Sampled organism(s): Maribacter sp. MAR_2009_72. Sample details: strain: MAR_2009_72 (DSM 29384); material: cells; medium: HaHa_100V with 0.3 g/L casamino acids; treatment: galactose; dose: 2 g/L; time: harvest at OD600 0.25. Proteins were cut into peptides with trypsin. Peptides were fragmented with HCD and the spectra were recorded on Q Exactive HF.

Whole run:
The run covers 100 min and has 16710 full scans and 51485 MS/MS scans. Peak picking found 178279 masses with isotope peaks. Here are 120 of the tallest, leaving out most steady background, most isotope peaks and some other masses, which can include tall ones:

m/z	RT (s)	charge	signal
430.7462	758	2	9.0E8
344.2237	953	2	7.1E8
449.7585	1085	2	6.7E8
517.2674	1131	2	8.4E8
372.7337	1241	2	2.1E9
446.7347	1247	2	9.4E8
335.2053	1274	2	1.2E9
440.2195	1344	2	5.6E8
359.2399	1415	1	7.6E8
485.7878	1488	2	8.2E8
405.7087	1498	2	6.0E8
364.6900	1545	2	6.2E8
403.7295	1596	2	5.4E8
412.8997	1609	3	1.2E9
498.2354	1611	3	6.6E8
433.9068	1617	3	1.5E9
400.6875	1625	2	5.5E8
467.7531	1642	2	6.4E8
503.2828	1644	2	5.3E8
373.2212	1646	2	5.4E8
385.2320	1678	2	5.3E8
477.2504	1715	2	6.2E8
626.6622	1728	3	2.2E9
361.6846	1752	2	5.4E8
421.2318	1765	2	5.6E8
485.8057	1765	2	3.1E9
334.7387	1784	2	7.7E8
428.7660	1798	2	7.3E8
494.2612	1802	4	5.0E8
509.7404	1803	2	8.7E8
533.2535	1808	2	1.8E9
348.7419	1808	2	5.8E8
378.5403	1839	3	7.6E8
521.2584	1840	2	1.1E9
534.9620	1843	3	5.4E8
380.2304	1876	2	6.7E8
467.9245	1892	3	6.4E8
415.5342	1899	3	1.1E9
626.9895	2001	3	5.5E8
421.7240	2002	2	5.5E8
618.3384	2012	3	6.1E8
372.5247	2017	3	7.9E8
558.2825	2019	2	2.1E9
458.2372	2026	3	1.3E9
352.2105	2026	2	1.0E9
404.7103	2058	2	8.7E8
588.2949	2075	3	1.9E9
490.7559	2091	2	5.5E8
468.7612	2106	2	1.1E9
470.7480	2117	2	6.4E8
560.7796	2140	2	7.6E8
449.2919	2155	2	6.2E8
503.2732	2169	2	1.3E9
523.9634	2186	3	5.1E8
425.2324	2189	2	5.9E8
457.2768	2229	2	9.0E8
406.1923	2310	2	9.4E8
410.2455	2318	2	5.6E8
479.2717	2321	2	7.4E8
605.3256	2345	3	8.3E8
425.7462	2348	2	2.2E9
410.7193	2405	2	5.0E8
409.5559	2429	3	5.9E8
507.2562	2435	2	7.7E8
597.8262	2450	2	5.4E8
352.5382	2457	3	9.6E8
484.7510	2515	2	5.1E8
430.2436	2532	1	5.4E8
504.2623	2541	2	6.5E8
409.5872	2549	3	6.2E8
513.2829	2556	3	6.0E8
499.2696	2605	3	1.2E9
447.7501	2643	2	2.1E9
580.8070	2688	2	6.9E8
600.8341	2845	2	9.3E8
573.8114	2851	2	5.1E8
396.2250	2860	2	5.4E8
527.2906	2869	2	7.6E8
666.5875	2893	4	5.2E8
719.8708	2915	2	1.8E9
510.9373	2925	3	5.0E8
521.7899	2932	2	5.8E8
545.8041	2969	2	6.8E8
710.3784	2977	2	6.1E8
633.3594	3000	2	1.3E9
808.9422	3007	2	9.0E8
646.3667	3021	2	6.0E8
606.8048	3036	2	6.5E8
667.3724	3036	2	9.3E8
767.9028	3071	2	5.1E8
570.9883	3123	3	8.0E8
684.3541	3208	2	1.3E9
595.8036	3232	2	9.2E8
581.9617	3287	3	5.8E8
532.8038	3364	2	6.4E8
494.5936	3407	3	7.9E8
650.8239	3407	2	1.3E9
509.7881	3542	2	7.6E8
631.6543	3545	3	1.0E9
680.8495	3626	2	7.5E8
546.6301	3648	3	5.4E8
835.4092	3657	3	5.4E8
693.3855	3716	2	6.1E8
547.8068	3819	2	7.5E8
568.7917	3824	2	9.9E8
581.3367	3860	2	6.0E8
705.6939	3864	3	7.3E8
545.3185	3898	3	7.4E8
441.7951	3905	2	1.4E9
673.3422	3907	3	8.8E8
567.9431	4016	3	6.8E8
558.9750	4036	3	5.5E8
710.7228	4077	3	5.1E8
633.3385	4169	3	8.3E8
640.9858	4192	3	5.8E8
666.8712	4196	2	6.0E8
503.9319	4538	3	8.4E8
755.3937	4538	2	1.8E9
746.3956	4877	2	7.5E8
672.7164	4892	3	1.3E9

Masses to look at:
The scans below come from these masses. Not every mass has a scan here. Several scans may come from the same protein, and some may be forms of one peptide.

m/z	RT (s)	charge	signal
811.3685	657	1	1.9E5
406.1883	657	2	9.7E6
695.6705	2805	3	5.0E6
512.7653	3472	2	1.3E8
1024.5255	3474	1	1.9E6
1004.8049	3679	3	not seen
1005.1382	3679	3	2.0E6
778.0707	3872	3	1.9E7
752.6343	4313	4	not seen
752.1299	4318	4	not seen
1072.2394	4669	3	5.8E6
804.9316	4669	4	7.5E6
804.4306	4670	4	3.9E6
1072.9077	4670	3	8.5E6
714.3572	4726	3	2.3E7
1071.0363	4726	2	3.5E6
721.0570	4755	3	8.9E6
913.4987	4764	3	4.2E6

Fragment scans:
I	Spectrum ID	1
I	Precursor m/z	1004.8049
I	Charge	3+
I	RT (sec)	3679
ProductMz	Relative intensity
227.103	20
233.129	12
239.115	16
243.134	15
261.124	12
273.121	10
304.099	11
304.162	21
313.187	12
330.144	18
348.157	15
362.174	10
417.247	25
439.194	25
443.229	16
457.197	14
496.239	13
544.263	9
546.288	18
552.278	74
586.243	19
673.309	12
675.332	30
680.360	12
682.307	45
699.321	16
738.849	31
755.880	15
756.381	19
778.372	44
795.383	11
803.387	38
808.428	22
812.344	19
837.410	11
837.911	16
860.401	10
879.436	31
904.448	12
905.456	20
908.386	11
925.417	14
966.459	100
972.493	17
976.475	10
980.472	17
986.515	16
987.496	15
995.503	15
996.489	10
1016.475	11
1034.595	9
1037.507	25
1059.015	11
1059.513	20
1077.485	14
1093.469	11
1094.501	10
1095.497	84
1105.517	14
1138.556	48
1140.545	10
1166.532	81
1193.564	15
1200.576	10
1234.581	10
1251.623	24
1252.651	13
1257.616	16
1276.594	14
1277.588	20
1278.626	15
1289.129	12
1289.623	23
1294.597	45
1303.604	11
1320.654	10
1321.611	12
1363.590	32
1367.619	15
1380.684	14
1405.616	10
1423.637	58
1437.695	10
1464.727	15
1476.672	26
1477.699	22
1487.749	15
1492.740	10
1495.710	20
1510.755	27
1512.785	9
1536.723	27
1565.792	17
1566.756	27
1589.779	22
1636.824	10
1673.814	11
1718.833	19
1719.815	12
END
Call: THEALPEPTEEELLEQAEYQEELER - 0.99
From: Oxygen tolerance (SAMN05192540_0956, A0A1H4KIS3, Maribacter dokdonensis)
Peak identities: 304.162 is y2+ +ER; 417.247 is y3+ +L; 546.288 is y4+ +E; 675.332 is y5+ +E; 803.387 is y6+ +Q; 966.459 is y7+ +Y; 1095.497 is y8+ +E; 1166.532 is y9+ +A; 1294.597 is y10+ +Q; 1423.637 is y11+ +E; 1536.723 is y12+ +L; 239.115 is b2+ +TH; 439.194 is b4+ +EA; 552.278 is b5+ +L; 778.372 is b7+ +PE; 976.475 is b9+ +PT; 1105.517 is b10+ +E; 1363.590 is b12+ +EE; 682.307 is b12++; 1476.672 is b13+ +L; 738.849 is b13++; 1589.779 is b14+ +L; 795.383 is b14++; 1718.833 is b15+ +E; 1077.485 is y8-H2O+; 1276.594 is y10-H2O+; 1405.616 is y11-H2O+; 544.263 is b10-H2O++; 673.309 is b12-H2O++; 227.103 is internal PE; 243.134 is internal EL; 457.197 is internal EPTE; 699.321 is internal PTEEEL; 1277.588 is y10-H2O+ isotope

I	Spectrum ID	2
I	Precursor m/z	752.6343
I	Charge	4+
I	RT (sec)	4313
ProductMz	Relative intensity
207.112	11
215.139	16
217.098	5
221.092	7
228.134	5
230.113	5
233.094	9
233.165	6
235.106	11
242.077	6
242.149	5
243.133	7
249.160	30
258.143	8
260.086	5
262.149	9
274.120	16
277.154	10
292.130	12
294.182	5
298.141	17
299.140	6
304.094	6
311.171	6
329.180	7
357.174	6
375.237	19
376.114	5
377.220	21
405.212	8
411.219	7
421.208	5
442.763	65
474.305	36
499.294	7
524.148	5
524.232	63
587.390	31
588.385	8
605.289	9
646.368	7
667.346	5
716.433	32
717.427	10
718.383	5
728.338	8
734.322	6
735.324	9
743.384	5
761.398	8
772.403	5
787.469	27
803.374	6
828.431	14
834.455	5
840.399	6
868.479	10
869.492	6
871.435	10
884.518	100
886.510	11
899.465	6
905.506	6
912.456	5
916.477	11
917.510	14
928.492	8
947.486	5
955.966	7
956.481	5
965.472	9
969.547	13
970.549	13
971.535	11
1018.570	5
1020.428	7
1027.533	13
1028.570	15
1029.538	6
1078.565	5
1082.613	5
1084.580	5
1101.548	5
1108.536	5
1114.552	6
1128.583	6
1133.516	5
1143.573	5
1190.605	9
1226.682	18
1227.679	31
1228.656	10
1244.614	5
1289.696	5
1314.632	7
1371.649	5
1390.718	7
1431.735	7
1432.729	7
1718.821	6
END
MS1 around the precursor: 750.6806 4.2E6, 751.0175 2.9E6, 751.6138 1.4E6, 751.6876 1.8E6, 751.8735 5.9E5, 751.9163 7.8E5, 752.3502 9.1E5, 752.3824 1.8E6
Call: FSGIAEIEDLRTVTGEGSDGSPAEIVISR via the M+2 peak - 0.99
Peak identities: 262.149 is y2+ +SR; 375.237 is y3+ +I; 474.305 is y4+ +V; 587.390 is y5+ +I; 716.433 is y6+ +E; 787.469 is y7+ +A; 884.518 is y8+ +P; 442.763 is y8++; 971.535 is y9+ +S; 1028.570 is y10+ +G; 235.106 is b2+ +FS; 292.130 is b3+ +G; 405.212 is b4+ +I; 605.289 is b6+ +AE; 718.383 is b7+ +I; 1431.735 is b13+; 828.431 is y17-H2O++; 217.098 is b2-H2O+; 274.120 is b3-H2O+; 207.112 is a2+; 377.220 is a4+; 242.077 is internal GSD-H2O; 242.149 is internal GIA; 258.143 is internal SGI; 260.086 is internal GSD; 298.141 is internal PAE; 329.180 is internal SGIA; 1432.729 is b13+ isotope

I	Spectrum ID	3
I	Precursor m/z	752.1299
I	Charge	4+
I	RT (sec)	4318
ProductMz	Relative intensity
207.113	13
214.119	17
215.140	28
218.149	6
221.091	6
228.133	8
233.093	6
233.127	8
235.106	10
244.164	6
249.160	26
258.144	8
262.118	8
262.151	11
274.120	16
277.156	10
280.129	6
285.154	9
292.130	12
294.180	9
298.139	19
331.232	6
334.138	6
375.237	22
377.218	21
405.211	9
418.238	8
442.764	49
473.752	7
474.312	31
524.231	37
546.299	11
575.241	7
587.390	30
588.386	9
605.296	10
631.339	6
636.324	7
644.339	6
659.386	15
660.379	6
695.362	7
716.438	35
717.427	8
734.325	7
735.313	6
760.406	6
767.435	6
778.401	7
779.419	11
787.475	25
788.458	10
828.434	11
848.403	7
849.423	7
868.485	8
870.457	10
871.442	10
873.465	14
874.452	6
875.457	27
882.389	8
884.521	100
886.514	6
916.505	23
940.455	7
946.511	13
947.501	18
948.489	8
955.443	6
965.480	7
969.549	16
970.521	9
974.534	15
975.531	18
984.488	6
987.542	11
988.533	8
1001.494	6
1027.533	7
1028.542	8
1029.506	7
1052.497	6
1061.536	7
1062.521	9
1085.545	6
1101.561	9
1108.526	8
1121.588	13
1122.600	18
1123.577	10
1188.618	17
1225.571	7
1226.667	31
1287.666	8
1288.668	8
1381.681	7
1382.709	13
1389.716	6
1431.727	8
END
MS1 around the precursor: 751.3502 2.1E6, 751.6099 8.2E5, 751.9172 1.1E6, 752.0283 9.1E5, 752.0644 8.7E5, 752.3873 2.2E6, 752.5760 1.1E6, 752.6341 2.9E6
Call: FSGIAEIEDLRTVTGEGSDGSPAEIVISR - 0.90
Peak identities: 262.151 is y2+ +SR; 375.237 is y3+ +I; 474.312 is y4+ +V; 587.390 is y5+ +I; 716.438 is y6+ +E; 787.475 is y7+ +A; 884.521 is y8+ +P; 442.764 is y8++; 1287.666 is y13+; 644.339 is y13++; 235.106 is b2+ +FS; 292.130 is b3+ +G; 405.211 is b4+ +I; 605.296 is b6+ +AE; 1431.727 is b13+; 274.120 is b3-H2O+; 1052.497 is b21-H2O++; 207.113 is a2+; 377.218 is a4+; 258.144 is internal SGI; 280.129 is internal PAE-H2O; 298.139 is internal PAE; 1288.668 is y13+ isotope
Probable second peptide in the scan: NVASTLGINPYFVSEIQTAAR/3 at m/z 751.06, with 214.119 is b2+; 285.154 is b3+; 546.299 is y5+; 659.386 is y6+; 875.457 is y8+; 974.534 is y9+

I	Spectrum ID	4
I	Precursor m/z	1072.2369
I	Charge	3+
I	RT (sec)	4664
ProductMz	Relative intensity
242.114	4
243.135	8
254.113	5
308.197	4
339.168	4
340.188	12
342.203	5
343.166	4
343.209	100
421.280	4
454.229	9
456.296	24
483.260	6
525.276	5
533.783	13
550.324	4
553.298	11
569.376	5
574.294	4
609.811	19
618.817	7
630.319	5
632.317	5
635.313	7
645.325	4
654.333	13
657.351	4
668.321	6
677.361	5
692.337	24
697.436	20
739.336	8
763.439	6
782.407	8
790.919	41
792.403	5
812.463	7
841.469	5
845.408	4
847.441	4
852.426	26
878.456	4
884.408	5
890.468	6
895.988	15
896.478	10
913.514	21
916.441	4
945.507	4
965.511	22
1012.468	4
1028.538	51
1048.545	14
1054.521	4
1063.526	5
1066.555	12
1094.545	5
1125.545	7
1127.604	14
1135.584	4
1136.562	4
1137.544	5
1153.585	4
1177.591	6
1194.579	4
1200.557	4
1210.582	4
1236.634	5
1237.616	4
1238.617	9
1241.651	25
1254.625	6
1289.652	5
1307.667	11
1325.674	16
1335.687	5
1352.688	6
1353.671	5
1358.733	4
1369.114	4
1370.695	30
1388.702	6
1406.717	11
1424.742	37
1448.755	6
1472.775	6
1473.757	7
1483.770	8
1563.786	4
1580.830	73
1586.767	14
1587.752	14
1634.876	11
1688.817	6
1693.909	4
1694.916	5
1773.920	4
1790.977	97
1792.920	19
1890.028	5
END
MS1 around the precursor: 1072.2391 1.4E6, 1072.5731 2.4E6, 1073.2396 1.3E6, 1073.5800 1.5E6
Call: AYDKFNILTSTAVPLPIENVDTDQIIPAR - 0.99
From: 3-isopropylmalate dehydratase (SAMN05192545_1760, A0ABY0UGC3, Maribacter dokdonensis)
Peak identities: 343.209 is y3+ +PAR; 456.296 is y4+ +I; 569.376 is y5+ +I; 697.436 is y6+ +Q; 812.463 is y7+ +D; 913.514 is y8+ +T; 1028.538 is y9+ +D; 1127.604 is y10+ +V; 1241.651 is y11+ +N; 1370.695 is y12+ +E; 1483.770 is y13+ +I; 1580.830 is y14+ +P; 790.919 is y14++; 1693.909 is y15+ +L; 1790.977 is y16+ +P; 895.988 is y16++; 1890.028 is y17+ +V; 739.336 is b6+; 852.426 is b7+ +I; 965.511 is b8+ +L; 483.260 is b8++; 1066.555 is b9+ +T; 533.783 is b9++; 1153.585 is b10+ +S; 1254.625 is b11+ +T; 1325.674 is b12+ +A; 1424.742 is b13+ +V; 1634.876 is b15+ +PL; 896.478 is y8-NH3+; 1352.688 is y12-H2O+; 1353.671 is y12-NH3+; 1563.786 is y14-NH3+; 782.407 is y14-NH3++; 1773.920 is y16-NH3+; 1048.545 is b9-H2O+; 525.276 is b9-NH3++; 1135.584 is b10-H2O+; 1136.562 is b10-NH3+; 1236.634 is b11-H2O+; 1237.616 is b11-NH3+; 618.817 is b11-H2O++; 1307.667 is b12-H2O+; 654.333 is b12-H2O++; 1406.717 is b13-H2O+; 243.135 is internal IE; 308.197 is internal PLP; 340.188 is internal PIE; 421.280 is internal PLPI; 454.229 is internal PIEN; 550.324 is internal PLPIE; 553.298 is internal PIENV; 668.321 is internal PIENVD; 1694.916 is y15+ isotope

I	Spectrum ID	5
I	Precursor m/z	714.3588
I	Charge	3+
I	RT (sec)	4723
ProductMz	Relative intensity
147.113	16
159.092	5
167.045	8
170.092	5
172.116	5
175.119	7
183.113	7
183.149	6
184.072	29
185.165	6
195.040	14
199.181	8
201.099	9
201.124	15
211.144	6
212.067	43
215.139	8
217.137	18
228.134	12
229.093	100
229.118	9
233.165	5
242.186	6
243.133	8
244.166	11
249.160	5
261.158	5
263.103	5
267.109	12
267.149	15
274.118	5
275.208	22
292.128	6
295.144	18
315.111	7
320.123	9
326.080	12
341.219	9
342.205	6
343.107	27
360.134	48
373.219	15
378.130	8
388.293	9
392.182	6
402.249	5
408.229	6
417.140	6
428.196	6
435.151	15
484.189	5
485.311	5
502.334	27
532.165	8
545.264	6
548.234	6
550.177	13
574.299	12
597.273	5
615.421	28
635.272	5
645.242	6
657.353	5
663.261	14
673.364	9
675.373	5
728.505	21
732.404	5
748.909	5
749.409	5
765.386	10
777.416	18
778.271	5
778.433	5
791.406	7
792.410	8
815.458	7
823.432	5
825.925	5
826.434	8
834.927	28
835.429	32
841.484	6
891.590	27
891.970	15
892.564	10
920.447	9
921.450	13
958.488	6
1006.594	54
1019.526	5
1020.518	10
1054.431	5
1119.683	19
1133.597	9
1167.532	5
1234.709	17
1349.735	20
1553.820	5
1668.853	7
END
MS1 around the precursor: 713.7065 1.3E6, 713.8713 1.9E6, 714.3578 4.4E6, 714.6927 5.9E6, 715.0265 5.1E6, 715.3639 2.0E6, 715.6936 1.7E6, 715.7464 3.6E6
Call: NNMLN[+0.9840]GFDDIDYLLNIKK - 0.90
From: 3-isopropylmalate dehydratase (SAMN05192545_1760, A0ABY0UGC3, Maribacter dokdonensis)
Peak identities: 147.113 is y1+ +K; 275.208 is y2+ +K; 388.293 is y3+ +I; 502.334 is y4+ +N; 615.421 is y5+ +L; 728.505 is y6+ +L; 1006.594 is y8+ +DY; 1119.683 is y9+ +I; 1234.709 is y10+ +D; 1349.735 is y11+ +D; 675.373 is y11++; 748.909 is y12++ +F; 1553.820 is y13+ +G; 777.416 is y13++; 1668.853 is y14+ +N[+0.9840]; 834.927 is y14++; 229.093 is b2+ +NN; 360.134 is b3+ +M; 485.311 is y4-NH3+; 825.925 is y14-H2O++; 212.067 is b2-NH3+; 343.107 is b3-NH3+; 201.099 is a2+; 201.124 is internal LN[+0.9840]-CO; 228.134 is internal LN; 229.118 is internal LN[+0.9840]; 242.186 is internal IK; 263.103 is internal FD; 320.123 is internal N[+0.9840]GF; 341.219 is internal LLN; 378.130 is internal FDD; 392.182 is internal IDY; 435.151 is internal N[+0.9840]GFD; 749.409 is y12++ isotope; 826.434 is y14-H2O++ isotope; 835.429 is y14++ isotope

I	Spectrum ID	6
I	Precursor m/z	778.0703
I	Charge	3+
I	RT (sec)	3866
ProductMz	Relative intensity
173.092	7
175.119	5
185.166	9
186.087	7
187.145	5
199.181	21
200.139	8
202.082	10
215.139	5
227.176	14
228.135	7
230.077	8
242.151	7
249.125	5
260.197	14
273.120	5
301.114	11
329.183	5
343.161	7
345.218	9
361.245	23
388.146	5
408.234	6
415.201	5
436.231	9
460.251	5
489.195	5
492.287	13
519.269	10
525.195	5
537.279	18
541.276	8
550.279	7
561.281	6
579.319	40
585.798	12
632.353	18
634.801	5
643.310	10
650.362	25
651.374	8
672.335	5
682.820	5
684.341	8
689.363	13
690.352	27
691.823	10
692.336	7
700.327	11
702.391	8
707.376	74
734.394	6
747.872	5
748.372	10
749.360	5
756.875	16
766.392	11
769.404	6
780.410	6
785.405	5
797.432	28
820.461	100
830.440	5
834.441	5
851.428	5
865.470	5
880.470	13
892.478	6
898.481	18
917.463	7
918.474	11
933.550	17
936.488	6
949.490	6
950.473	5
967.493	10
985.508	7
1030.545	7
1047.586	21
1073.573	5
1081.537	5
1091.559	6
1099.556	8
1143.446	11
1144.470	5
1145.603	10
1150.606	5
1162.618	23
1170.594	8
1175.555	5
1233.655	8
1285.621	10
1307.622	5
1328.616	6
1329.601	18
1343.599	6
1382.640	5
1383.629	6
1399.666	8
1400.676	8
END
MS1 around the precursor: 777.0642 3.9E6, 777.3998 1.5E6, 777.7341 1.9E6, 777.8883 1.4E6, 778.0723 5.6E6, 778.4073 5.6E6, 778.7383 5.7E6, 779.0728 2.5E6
Call: LGQHTIFTSNADNLIQSMTLK - 0.99
Peak identities: 260.197 is y2+ +LK; 361.245 is y3+ +T; 492.287 is y4+ +M; 579.319 is y5+ +S; 707.376 is y6+ +Q; 820.461 is y7+ +I; 933.550 is y8+ +L; 1047.586 is y9+ +N; 1162.618 is y10+ +D; 1233.655 is y11+ +A; 436.231 is b4+; 537.279 is b5+ +T; 650.362 is b6+ +I; 797.432 is b7+ +F; 898.481 is b8+ +T; 985.508 is b9+ +S; 1099.556 is b10+ +N; 550.279 is b10++; 1170.594 is b11+ +A; 585.798 is b11++; 1285.621 is b12+ +D; 643.310 is b12++; 1399.666 is b13+ +N; 700.327 is b13++; 756.875 is b14++ +L; 689.363 is y6-H2O+; 690.352 is y6-NH3+; 519.269 is b5-H2O+; 632.353 is b6-H2O+; 780.410 is b7-NH3+; 880.470 is b8-H2O+; 967.493 is b9-H2O+; 541.276 is b10-H2O++; 634.801 is b12-NH3++; 1382.640 is b13-NH3+; 691.823 is b13-NH3++; 747.872 is b14-H2O++; 748.372 is b14-NH3++; 408.234 is a4+; 186.087 is internal GQ; 187.145 is internal TI-CO; 199.181 is internal LI-CO; 200.139 is internal NL-CO; 202.082 is internal SN; 215.139 is internal TI; 227.176 is internal LI; 228.135 is internal NL; 230.077 is internal DN; 242.151 is internal IQ; 249.125 is internal FT; 273.120 is internal SNA; 301.114 is internal NAD; 329.183 is internal IQS; 343.161 is internal DNL; 388.146 is internal SNAD; 1400.676 is b13+ isotope

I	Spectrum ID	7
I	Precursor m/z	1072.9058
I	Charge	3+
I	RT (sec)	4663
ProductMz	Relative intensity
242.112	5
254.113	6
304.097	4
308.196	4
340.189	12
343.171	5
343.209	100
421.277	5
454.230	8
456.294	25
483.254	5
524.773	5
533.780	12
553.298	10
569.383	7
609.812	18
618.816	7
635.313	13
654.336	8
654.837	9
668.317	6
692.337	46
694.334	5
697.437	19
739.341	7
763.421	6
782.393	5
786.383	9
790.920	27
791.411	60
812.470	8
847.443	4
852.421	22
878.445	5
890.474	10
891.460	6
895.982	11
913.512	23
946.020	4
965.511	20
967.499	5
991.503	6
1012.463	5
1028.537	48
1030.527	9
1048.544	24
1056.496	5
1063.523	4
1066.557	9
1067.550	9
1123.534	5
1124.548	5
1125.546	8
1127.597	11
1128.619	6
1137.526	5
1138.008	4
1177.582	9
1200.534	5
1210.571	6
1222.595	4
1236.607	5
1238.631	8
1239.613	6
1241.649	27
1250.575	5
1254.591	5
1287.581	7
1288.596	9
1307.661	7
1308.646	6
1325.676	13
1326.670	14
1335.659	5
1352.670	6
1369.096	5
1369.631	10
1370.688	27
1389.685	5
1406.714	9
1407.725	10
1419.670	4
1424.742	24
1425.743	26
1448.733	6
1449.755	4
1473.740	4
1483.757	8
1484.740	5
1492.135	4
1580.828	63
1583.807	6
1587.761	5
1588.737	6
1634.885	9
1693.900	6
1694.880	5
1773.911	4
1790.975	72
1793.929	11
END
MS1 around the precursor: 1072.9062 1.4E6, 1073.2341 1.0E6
Call: AYDKFNILTSTAVPLPIENVDTDQIIPAR via the M+2 peak - 0.99
From: 3-isopropylmalate dehydratase (SAMN05192545_1760, A0ABY0UGC3, Maribacter dokdonensis)
Peak identities: 343.209 is y3+ +PAR; 456.294 is y4+ +I; 569.383 is y5+ +I; 697.437 is y6+ +Q; 812.470 is y7+ +D; 913.512 is y8+ +T; 1028.537 is y9+ +D; 1127.597 is y10+ +V; 1241.649 is y11+ +N; 1370.688 is y12+ +E; 1483.757 is y13+ +I; 1580.828 is y14+ +P; 790.920 is y14++; 1693.900 is y15+ +L; 1790.975 is y16+ +P; 895.982 is y16++; 739.341 is b6+; 852.421 is b7+ +I; 965.511 is b8+ +L; 483.254 is b8++; 1066.557 is b9+ +T; 533.780 is b9++; 1325.676 is b12+ +STA; 1424.742 is b13+ +V; 1634.885 is b15+ +PL; 1352.670 is y12-H2O+; 782.393 is y14-NH3++; 1048.544 is b9-H2O+; 524.773 is b9-H2O++; 618.816 is b11-H2O++; 1307.661 is b12-H2O+; 1308.646 is b12-NH3+; 654.336 is b12-H2O++; 654.837 is b12-NH3++; 1406.714 is b13-H2O+; 1407.725 is b13-NH3+; 308.196 is internal PLP; 340.189 is internal PIE; 454.230 is internal PIEN; 553.298 is internal PIENV; 1326.670 is b12+ isotope; 1425.743 is b13+ isotope

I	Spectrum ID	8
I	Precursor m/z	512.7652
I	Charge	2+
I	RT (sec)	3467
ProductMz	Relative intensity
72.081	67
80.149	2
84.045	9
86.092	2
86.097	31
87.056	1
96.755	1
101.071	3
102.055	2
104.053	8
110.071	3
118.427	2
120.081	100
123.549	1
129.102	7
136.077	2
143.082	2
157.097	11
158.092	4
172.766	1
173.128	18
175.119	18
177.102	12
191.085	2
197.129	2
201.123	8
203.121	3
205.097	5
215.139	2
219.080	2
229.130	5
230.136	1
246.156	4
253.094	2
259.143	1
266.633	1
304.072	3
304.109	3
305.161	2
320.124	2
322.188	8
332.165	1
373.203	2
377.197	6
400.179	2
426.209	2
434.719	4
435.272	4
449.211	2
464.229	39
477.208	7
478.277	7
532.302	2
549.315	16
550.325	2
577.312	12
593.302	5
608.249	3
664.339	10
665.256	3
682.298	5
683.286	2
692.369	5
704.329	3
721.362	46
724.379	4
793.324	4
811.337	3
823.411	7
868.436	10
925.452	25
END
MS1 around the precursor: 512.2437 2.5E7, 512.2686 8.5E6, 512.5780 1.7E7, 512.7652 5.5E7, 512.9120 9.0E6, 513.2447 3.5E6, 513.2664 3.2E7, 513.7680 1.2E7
Call: VGFGDNLFR - 0.99
From: 3-isopropylmalate dehydratase (SAMN05192545_1760, A0ABY0UGC3, Maribacter dokdonensis)
Peak identities: 175.119 is y1+ +R; 322.188 is y2+ +F; 435.272 is y3+ +L; 549.315 is y4+ +N; 664.339 is y5+ +D; 721.362 is y6+ +G; 868.436 is y7+ +F; 434.719 is y7++; 925.452 is y8+ +G; 157.097 is b2+ +VG; 158.092 is y1-NH3+; 305.161 is y2-NH3+; 426.209 is y7-NH3++; 129.102 is a2+; 177.102 is internal GF-CO; 205.097 is internal GF; 320.124 is internal FGD; 72.081 is immonium V; 86.097 is immonium L/I; 87.056 is immonium N; 120.081 is immonium F
Probable second peptide in the scan: ELDHMGQFLAM[+15.9949]AR/3 at m/z 512.24, with 246.156 is y2+; 464.229 is y4+; 577.312 is y5+; 683.286 is b6+; 724.379 is y6+; 811.337 is b7+

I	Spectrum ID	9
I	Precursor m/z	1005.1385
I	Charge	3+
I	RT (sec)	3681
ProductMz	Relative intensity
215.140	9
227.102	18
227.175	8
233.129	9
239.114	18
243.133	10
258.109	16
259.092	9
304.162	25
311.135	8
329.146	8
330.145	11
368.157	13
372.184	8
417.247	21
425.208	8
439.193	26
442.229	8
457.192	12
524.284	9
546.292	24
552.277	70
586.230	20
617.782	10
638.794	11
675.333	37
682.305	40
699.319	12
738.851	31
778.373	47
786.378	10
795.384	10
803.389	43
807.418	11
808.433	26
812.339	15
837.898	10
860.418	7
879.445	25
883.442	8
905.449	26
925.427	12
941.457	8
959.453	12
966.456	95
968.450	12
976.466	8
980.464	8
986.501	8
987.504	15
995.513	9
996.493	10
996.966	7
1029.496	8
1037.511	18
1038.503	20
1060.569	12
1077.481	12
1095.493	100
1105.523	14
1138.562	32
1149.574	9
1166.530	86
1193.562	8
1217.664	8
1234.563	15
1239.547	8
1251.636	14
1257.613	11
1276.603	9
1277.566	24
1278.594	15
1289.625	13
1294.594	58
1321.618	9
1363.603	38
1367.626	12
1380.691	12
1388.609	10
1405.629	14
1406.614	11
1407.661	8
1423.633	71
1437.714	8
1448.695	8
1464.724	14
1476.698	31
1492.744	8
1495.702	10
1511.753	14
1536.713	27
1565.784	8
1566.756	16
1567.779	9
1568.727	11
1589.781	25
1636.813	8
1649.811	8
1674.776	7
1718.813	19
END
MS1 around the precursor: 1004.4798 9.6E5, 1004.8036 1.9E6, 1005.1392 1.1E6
Call: THEALPEPTEEELLEQAEYQEELER via the M+1 peak - 0.99
From: Oxygen tolerance (SAMN05192540_0956, A0A1H4KIS3, Maribacter dokdonensis)
Peak identities: 304.162 is y2+ +ER; 417.247 is y3+ +L; 546.292 is y4+ +E; 675.333 is y5+ +E; 803.389 is y6+ +Q; 966.456 is y7+ +Y; 1095.493 is y8+ +E; 1166.530 is y9+ +A; 1294.594 is y10+ +Q; 1423.633 is y11+ +E; 1536.713 is y12+ +L; 1649.811 is y13+ +L; 239.114 is b2+ +TH; 368.157 is b3+ +E; 439.193 is b4+ +A; 552.277 is b5+ +L; 778.373 is b7+ +PE; 976.466 is b9+ +PT; 1105.523 is b10+ +E; 1234.563 is b11+ +E; 617.782 is b11++; 1363.603 is b12+ +E; 682.305 is b12++; 1476.698 is b13+ +L; 738.851 is b13++; 1589.781 is b14+ +L; 795.384 is b14++; 1718.813 is b15+ +E; 959.453 is b17++ +QA; 1077.481 is y8-H2O+; 1276.603 is y10-H2O+; 1277.566 is y10-NH3+; 638.794 is y10-H2O++; 1405.629 is y11-H2O+; 1406.614 is y11-NH3+; 1278.594 is y21-H2O++; 524.284 is a5+; 1448.695 is a13+; 215.140 is internal EL-CO; 227.102 is internal PE; 227.175 is internal LL; 243.133 is internal EL; 258.109 is internal EQ; 259.092 is internal EE; 311.135 is internal EQA-H2O; 329.146 is internal EQA; 442.229 is internal LEQA; 457.192 is internal EPTE; 699.319 is internal PTEEEL

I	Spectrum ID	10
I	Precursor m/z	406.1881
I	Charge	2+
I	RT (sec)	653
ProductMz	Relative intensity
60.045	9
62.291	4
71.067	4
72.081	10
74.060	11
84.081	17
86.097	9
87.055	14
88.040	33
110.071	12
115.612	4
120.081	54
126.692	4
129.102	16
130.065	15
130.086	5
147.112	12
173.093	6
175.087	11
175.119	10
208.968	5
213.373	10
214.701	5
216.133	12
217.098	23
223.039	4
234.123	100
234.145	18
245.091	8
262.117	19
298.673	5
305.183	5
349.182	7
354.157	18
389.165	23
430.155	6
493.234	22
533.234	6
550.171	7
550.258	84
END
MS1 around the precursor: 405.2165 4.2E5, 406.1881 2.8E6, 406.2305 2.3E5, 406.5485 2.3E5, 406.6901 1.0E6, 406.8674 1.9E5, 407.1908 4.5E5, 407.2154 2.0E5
Call: NFGSGSSR - 0.90
From: 3-isopropylmalate dehydratase (SAMN05192545_1760, A0ABY0UGC3, Maribacter dokdonensis)
Peak identities: 175.119 is y1+ +R; 349.182 is y3+ +SS; 493.234 is y5+ +SG; 550.258 is y6+ +G; 262.117 is b2+ +NF; 533.234 is y6-NH3+; 245.091 is b2-NH3+; 87.055 is a1+; 234.123 is a2+; 60.045 is immonium S; 120.081 is immonium F

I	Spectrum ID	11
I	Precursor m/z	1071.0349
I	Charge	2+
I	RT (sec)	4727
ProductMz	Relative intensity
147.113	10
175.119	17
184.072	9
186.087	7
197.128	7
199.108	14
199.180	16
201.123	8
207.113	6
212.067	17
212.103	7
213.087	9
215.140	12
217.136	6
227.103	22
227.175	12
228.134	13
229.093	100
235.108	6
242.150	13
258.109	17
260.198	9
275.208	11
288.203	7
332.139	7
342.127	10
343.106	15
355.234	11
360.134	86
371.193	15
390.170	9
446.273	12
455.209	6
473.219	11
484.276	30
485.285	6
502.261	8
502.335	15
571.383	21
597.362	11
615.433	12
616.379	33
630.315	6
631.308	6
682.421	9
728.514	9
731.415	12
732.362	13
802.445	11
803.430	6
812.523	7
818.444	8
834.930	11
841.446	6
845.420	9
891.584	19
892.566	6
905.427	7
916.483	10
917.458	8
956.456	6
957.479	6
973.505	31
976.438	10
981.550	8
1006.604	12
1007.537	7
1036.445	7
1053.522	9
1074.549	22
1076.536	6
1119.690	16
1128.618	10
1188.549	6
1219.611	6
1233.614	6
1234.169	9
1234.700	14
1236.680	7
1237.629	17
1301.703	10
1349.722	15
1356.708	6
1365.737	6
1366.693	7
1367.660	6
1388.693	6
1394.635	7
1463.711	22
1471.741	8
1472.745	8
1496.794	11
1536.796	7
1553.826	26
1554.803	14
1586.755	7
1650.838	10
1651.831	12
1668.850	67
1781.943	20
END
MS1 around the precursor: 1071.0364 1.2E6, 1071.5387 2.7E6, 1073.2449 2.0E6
The same neutral mass as scan 5, at another charge and at about the same time. The peaks in common include that scan's y4+, y8+, y9+, y10+, y11+, y13+, y14+ and y14++.
Call: NNMLN[+0.9840]GFDDIDYLLNIKK - 0.90
From: 3-isopropylmalate dehydratase (SAMN05192545_1760, A0ABY0UGC3, Maribacter dokdonensis)
Peak identities: 147.113 is y1+ +K; 275.208 is y2+ +K; 502.335 is y4+ +NI; 1006.604 is y8+; 1119.690 is y9+ +I; 1234.700 is y10+ +D; 1349.722 is y11+ +D; 1496.794 is y12+ +F; 1553.826 is y13+ +G; 1668.850 is y14+ +N[+0.9840]; 834.930 is y14++; 1781.943 is y15+ +L; 229.093 is b2+ +NN; 360.134 is b3+ +M; 473.219 is b4+ +L; 1536.796 is y13-NH3+; 1650.838 is y14-H2O+; 1651.831 is y14-NH3+; 212.067 is b2-NH3+; 342.127 is b3-H2O+; 343.106 is b3-NH3+; 455.209 is b4-H2O+; 332.139 is a3+; 199.180 is internal LL-CO; 227.175 is internal LL; 228.134 is internal LN

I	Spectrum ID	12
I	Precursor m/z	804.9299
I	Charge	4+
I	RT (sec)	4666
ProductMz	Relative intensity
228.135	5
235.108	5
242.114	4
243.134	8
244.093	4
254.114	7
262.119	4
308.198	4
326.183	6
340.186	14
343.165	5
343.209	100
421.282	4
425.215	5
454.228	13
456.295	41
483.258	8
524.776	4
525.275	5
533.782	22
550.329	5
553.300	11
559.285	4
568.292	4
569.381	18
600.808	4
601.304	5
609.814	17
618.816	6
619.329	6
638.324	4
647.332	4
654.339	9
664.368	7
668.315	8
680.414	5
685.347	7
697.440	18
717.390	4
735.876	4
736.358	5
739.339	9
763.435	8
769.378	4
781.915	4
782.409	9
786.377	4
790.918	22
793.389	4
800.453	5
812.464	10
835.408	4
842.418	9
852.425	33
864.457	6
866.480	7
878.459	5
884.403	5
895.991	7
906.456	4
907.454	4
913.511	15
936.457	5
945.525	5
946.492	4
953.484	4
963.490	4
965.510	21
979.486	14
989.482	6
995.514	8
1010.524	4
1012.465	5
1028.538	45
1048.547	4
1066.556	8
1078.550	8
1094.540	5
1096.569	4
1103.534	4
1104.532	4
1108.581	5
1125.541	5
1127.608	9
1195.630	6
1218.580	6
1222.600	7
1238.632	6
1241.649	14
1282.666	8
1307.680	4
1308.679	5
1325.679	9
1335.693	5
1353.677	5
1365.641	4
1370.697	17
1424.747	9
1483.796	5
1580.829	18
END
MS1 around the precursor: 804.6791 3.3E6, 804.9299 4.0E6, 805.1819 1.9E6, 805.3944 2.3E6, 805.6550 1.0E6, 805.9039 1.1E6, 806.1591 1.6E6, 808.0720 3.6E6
Call: AYDKFNILTSTAVPLPIENVDTDQIIPAR via the M+2 peak - 0.99
From: 3-isopropylmalate dehydratase (SAMN05192545_1760, A0ABY0UGC3, Maribacter dokdonensis)
Peak identities: 343.209 is y3+ +PAR; 456.295 is y4+ +I; 569.381 is y5+ +I; 697.440 is y6+ +Q; 812.464 is y7+ +D; 913.511 is y8+ +T; 1028.538 is y9+ +D; 1127.608 is y10+ +V; 1241.649 is y11+ +N; 1370.697 is y12+ +E; 1483.796 is y13+ +I; 1580.829 is y14+ +P; 790.918 is y14++; 895.991 is y16++ +PL; 945.525 is y17++ +V; 1048.547 is y28+++; 235.108 is b2+ +AY; 739.339 is b6+; 852.425 is b7+ +I; 965.510 is b8+ +L; 483.258 is b8++; 1066.556 is b9+ +T; 533.782 is b9++; 1325.679 is b12+ +STA; 1424.747 is b13+ +V; 866.480 is b16++ +PLP; 326.183 is y3-NH3+; 680.414 is y6-NH3+; 1010.524 is y9-H2O+; 1353.677 is y12-NH3+; 781.915 is y14-H2O++; 782.409 is y14-NH3++; 835.408 is b7-NH3+; 524.776 is b9-H2O++; 525.275 is b9-NH3++; 568.292 is b10-H2O++; 618.816 is b11-H2O++; 1307.680 is b12-H2O+; 654.339 is b12-H2O++; 228.135 is internal NI; 243.134 is internal IE; 244.093 is internal EN; 262.119 is internal FN; 308.198 is internal PLP; 340.186 is internal PIE; 343.165 is internal ENV; 421.282 is internal PLPI; 454.228 is internal PIEN; 553.300 is internal PIENV; 664.368 is internal PLPIEN; 1308.679 is b12-H2O+ isotope

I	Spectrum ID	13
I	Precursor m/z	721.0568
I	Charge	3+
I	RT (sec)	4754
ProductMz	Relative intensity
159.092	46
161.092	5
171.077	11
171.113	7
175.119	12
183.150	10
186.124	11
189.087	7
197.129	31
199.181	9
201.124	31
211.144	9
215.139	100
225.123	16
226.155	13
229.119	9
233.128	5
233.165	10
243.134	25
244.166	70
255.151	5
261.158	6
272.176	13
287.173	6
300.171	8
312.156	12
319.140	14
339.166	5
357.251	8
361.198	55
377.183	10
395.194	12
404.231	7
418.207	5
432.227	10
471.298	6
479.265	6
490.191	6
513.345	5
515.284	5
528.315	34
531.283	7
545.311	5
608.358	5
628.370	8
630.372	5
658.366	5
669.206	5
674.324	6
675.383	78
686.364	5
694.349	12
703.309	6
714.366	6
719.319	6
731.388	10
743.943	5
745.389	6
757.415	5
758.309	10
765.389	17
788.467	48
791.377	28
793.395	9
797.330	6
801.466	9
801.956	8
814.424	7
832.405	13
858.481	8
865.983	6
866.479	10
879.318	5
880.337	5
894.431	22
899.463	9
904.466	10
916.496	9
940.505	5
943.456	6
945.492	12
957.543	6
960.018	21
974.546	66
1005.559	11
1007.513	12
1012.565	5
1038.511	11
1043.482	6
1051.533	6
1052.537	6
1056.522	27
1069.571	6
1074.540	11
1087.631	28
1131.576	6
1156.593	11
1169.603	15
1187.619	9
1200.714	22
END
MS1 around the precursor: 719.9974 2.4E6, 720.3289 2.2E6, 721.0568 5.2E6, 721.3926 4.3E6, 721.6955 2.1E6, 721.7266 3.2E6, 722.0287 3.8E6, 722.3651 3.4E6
Call: ELSTEDTGKLIWLFGNLPK - 0.99
Peak identities: 244.166 is y2+ +PK; 357.251 is y3+ +L; 471.298 is y4+ +N; 528.315 is y5+ +G; 675.383 is y6+ +F; 788.467 is y7+ +L; 974.546 is y8+ +W; 1087.631 is y9+ +I; 1200.714 is y10+ +L; 743.943 is y13++ +TGK; 865.983 is y15++ +ED; 916.496 is y16++ +T; 960.018 is y17++ +S; 243.134 is b2+ +EL; 1074.540 is b10+; 1187.619 is b11+ +I; 226.155 is y2-H2O+; 479.265 is y8-NH3++; 225.123 is b2-H2O+; 312.156 is b3-H2O+; 1056.522 is b10-H2O+; 1169.603 is b11-H2O+; 215.139 is a2+; 161.092 is internal ST-CO; 171.077 is internal ST-H2O; 183.150 is internal LP-CO; 186.124 is internal GK; 189.087 is internal ST; 201.124 is internal LS; 211.144 is internal LP; 233.165 is internal LF-CO; 261.158 is internal LF; 272.176 is internal IW-CO; 287.173 is internal TGK; 300.171 is internal IW; 319.140 is internal FGN; 432.227 is internal LFGN; 159.092 is immonium W; 866.479 is y15++ isotope

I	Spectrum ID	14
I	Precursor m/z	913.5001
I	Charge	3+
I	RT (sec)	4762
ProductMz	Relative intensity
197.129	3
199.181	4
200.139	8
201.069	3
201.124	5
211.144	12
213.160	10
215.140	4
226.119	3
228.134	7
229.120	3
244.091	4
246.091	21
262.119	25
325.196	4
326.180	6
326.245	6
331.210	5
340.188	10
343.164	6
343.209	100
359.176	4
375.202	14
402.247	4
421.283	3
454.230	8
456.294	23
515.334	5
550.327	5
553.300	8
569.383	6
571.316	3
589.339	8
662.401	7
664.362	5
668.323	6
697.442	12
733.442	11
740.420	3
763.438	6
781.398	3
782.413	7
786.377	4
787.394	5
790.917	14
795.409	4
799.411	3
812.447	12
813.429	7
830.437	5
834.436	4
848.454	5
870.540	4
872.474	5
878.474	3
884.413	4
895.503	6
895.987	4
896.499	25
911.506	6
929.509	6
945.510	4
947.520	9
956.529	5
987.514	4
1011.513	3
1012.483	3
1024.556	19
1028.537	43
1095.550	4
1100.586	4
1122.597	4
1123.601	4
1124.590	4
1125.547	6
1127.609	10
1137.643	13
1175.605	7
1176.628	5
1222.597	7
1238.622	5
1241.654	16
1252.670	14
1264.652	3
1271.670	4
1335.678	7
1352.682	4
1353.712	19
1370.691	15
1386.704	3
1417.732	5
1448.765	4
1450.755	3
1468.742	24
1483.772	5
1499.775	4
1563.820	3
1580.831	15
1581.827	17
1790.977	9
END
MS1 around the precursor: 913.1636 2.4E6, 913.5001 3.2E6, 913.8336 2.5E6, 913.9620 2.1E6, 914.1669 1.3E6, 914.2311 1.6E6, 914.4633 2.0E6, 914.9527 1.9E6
Call: FNILTSTAVPLPIENVDTDQIIPAR via the M+1 peak - 0.99
From: 3-isopropylmalate dehydratase (SAMN05192545_1760, A0ABY0UGC3, Maribacter dokdonensis)
Peak identities: 343.209 is y3+ +PAR; 456.294 is y4+ +I; 569.383 is y5+ +I; 697.442 is y6+ +Q; 1028.537 is y9+ +DTD; 1127.609 is y10+ +V; 1241.654 is y11+ +N; 1370.691 is y12+ +E; 1483.772 is y13+ +I; 1580.831 is y14+ +P; 790.917 is y14++; 1790.977 is y16+ +PL; 895.987 is y16++; 945.510 is y17++ +V; 262.119 is b2+ +FN; 375.202 is b3+ +I; 589.339 is b5+ +LT; 848.454 is b8+ +STA; 947.520 is b9+ +V; 325.196 is y3-H2O+; 326.180 is y3-NH3+; 895.503 is y8-H2O+; 1011.513 is y9-NH3+; 1352.682 is y12-H2O+; 1563.820 is y14-NH3+; 782.413 is y14-NH3++; 571.316 is b5-H2O+; 830.437 is b8-H2O+; 929.509 is b9-H2O+; 197.129 is internal VP; 200.139 is internal NI-CO; 211.144 is internal PL; 215.140 is internal LT; 228.134 is internal NI; 244.091 is internal EN; 340.188 is internal PIE; 343.164 is internal ENV; 421.283 is internal PLPI; 454.230 is internal PIEN; 550.327 is internal PLPIE; 553.300 is internal PIENV; 668.323 is internal PIENVD; 896.499 is y8-H2O+ isotope; 1581.827 is y14+ isotope

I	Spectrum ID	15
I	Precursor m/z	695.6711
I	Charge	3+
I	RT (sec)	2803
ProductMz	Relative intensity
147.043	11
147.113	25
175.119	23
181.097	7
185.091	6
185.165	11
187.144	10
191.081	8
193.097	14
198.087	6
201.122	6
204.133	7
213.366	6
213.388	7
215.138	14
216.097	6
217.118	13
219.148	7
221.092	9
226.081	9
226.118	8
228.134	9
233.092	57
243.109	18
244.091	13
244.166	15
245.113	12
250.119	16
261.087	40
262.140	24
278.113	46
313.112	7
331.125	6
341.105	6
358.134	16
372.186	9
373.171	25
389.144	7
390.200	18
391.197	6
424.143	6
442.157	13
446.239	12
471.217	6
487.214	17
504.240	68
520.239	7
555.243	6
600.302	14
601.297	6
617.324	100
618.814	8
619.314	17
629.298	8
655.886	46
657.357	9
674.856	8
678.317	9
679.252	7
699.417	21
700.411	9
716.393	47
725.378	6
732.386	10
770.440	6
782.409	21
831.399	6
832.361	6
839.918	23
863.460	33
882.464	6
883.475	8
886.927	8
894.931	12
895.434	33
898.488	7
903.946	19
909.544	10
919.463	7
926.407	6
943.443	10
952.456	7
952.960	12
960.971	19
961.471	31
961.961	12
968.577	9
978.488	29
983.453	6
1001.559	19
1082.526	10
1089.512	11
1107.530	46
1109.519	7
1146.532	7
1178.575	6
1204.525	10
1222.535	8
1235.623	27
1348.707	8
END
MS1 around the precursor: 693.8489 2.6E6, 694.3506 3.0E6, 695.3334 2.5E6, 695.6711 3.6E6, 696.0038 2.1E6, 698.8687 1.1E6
Call: YNQDNTLKEDFVLNQDK via the M+1 peak - 0.99
From: 3-isopropylmalate dehydratase (SAMN05192545_1760, A0ABY0UGC3, Maribacter dokdonensis)
Peak identities: 147.113 is y1+ +K; 262.140 is y2+ +D; 390.200 is y3+ +Q; 504.240 is y4+ +N; 617.324 is y5+ +L; 716.393 is y6+ +V; 863.460 is y7+ +F; 978.488 is y8+ +D; 1107.530 is y9+ +E; 1235.623 is y10+ +K; 1348.707 is y11+ +L; 674.856 is y11++; 725.378 is y12++ +T; 782.409 is y13++ +N; 839.918 is y14++ +D; 903.946 is y15++ +Q; 960.971 is y16++ +N; 278.113 is b2+ +YN; 245.113 is y2-NH3+; 372.186 is y3-H2O+; 373.171 is y3-NH3+; 487.214 is y4-NH3+; 600.302 is y5-NH3+; 1089.512 is y9-H2O+; 831.399 is y14-NH3++; 895.434 is y15-NH3++; 952.456 is y16-NH3++; 261.087 is b2-NH3+; 389.144 is b3-NH3+; 250.119 is a2+; 187.144 is internal TL-CO; 198.087 is internal NT-H2O; 215.138 is internal TL; 216.097 is internal NT; 228.134 is internal LN; 243.109 is internal NQ; 244.091 is internal QD; 313.112 is internal DNT-H2O; 331.125 is internal DNT; 358.134 is internal NQD; 471.217 is internal LNQD; 520.239 is internal KEDF; 952.960 is y16-NH3++ isotope; 961.471 is y16++ isotope

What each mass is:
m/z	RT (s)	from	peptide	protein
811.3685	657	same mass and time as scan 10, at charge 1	NFGSGSSR	3-isopropylmalate dehydratase (A0ABY0UGC3)
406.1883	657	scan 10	NFGSGSSR	3-isopropylmalate dehydratase (A0ABY0UGC3)
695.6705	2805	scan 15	YNQDNTLKEDFVLNQDK via the M+1 peak	3-isopropylmalate dehydratase (A0ABY0UGC3)
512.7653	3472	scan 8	VGFGDNLFR	3-isopropylmalate dehydratase (A0ABY0UGC3)
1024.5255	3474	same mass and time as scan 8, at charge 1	VGFGDNLFR	3-isopropylmalate dehydratase (A0ABY0UGC3)
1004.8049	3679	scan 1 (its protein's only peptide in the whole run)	THEALPEPTEEELLEQAEYQEELER	Oxygen tolerance (A0A1H4KIS3) (rests on one peptide)
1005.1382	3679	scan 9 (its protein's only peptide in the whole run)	THEALPEPTEEELLEQAEYQEELER via the M+1 peak	Oxygen tolerance (A0A1H4KIS3) (rests on one peptide)
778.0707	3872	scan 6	LGQHTIFTSNADNLIQSMTLK	-
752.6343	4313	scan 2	FSGIAEIEDLRTVTGEGSDGSPAEIVISR via the M+2 peak	-
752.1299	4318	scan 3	FSGIAEIEDLRTVTGEGSDGSPAEIVISR	-
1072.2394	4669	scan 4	AYDKFNILTSTAVPLPIENVDTDQIIPAR	3-isopropylmalate dehydratase (A0ABY0UGC3)
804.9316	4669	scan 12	AYDKFNILTSTAVPLPIENVDTDQIIPAR via the M+2 peak	3-isopropylmalate dehydratase (A0ABY0UGC3)
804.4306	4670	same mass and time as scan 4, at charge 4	AYDKFNILTSTAVPLPIENVDTDQIIPAR	3-isopropylmalate dehydratase (A0ABY0UGC3)
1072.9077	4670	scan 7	AYDKFNILTSTAVPLPIENVDTDQIIPAR via the M+2 peak	3-isopropylmalate dehydratase (A0ABY0UGC3)
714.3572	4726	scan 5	NNMLN[+0.9840]GFDDIDYLLNIKK	3-isopropylmalate dehydratase (A0ABY0UGC3)
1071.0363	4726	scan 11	NNMLN[+0.9840]GFDDIDYLLNIKK	3-isopropylmalate dehydratase (A0ABY0UGC3)
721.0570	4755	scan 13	ELSTEDTGKLIWLFGNLPK	-
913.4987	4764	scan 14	FNILTSTAVPLPIENVDTDQIIPAR via the M+1 peak	3-isopropylmalate dehydratase (A0ABY0UGC3)

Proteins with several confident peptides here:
- Scans 4, 5, 7, 8, 10, 11, 12, 14 and 15: 6 peptides of 3-isopropylmalate dehydratase (SAMN05192545_1760, A0ABY0UGC3, Maribacter dokdonensis). These scans cover residues 2-30, 38-46, 50-66, 77-84 and 170-187 of its 198 residues.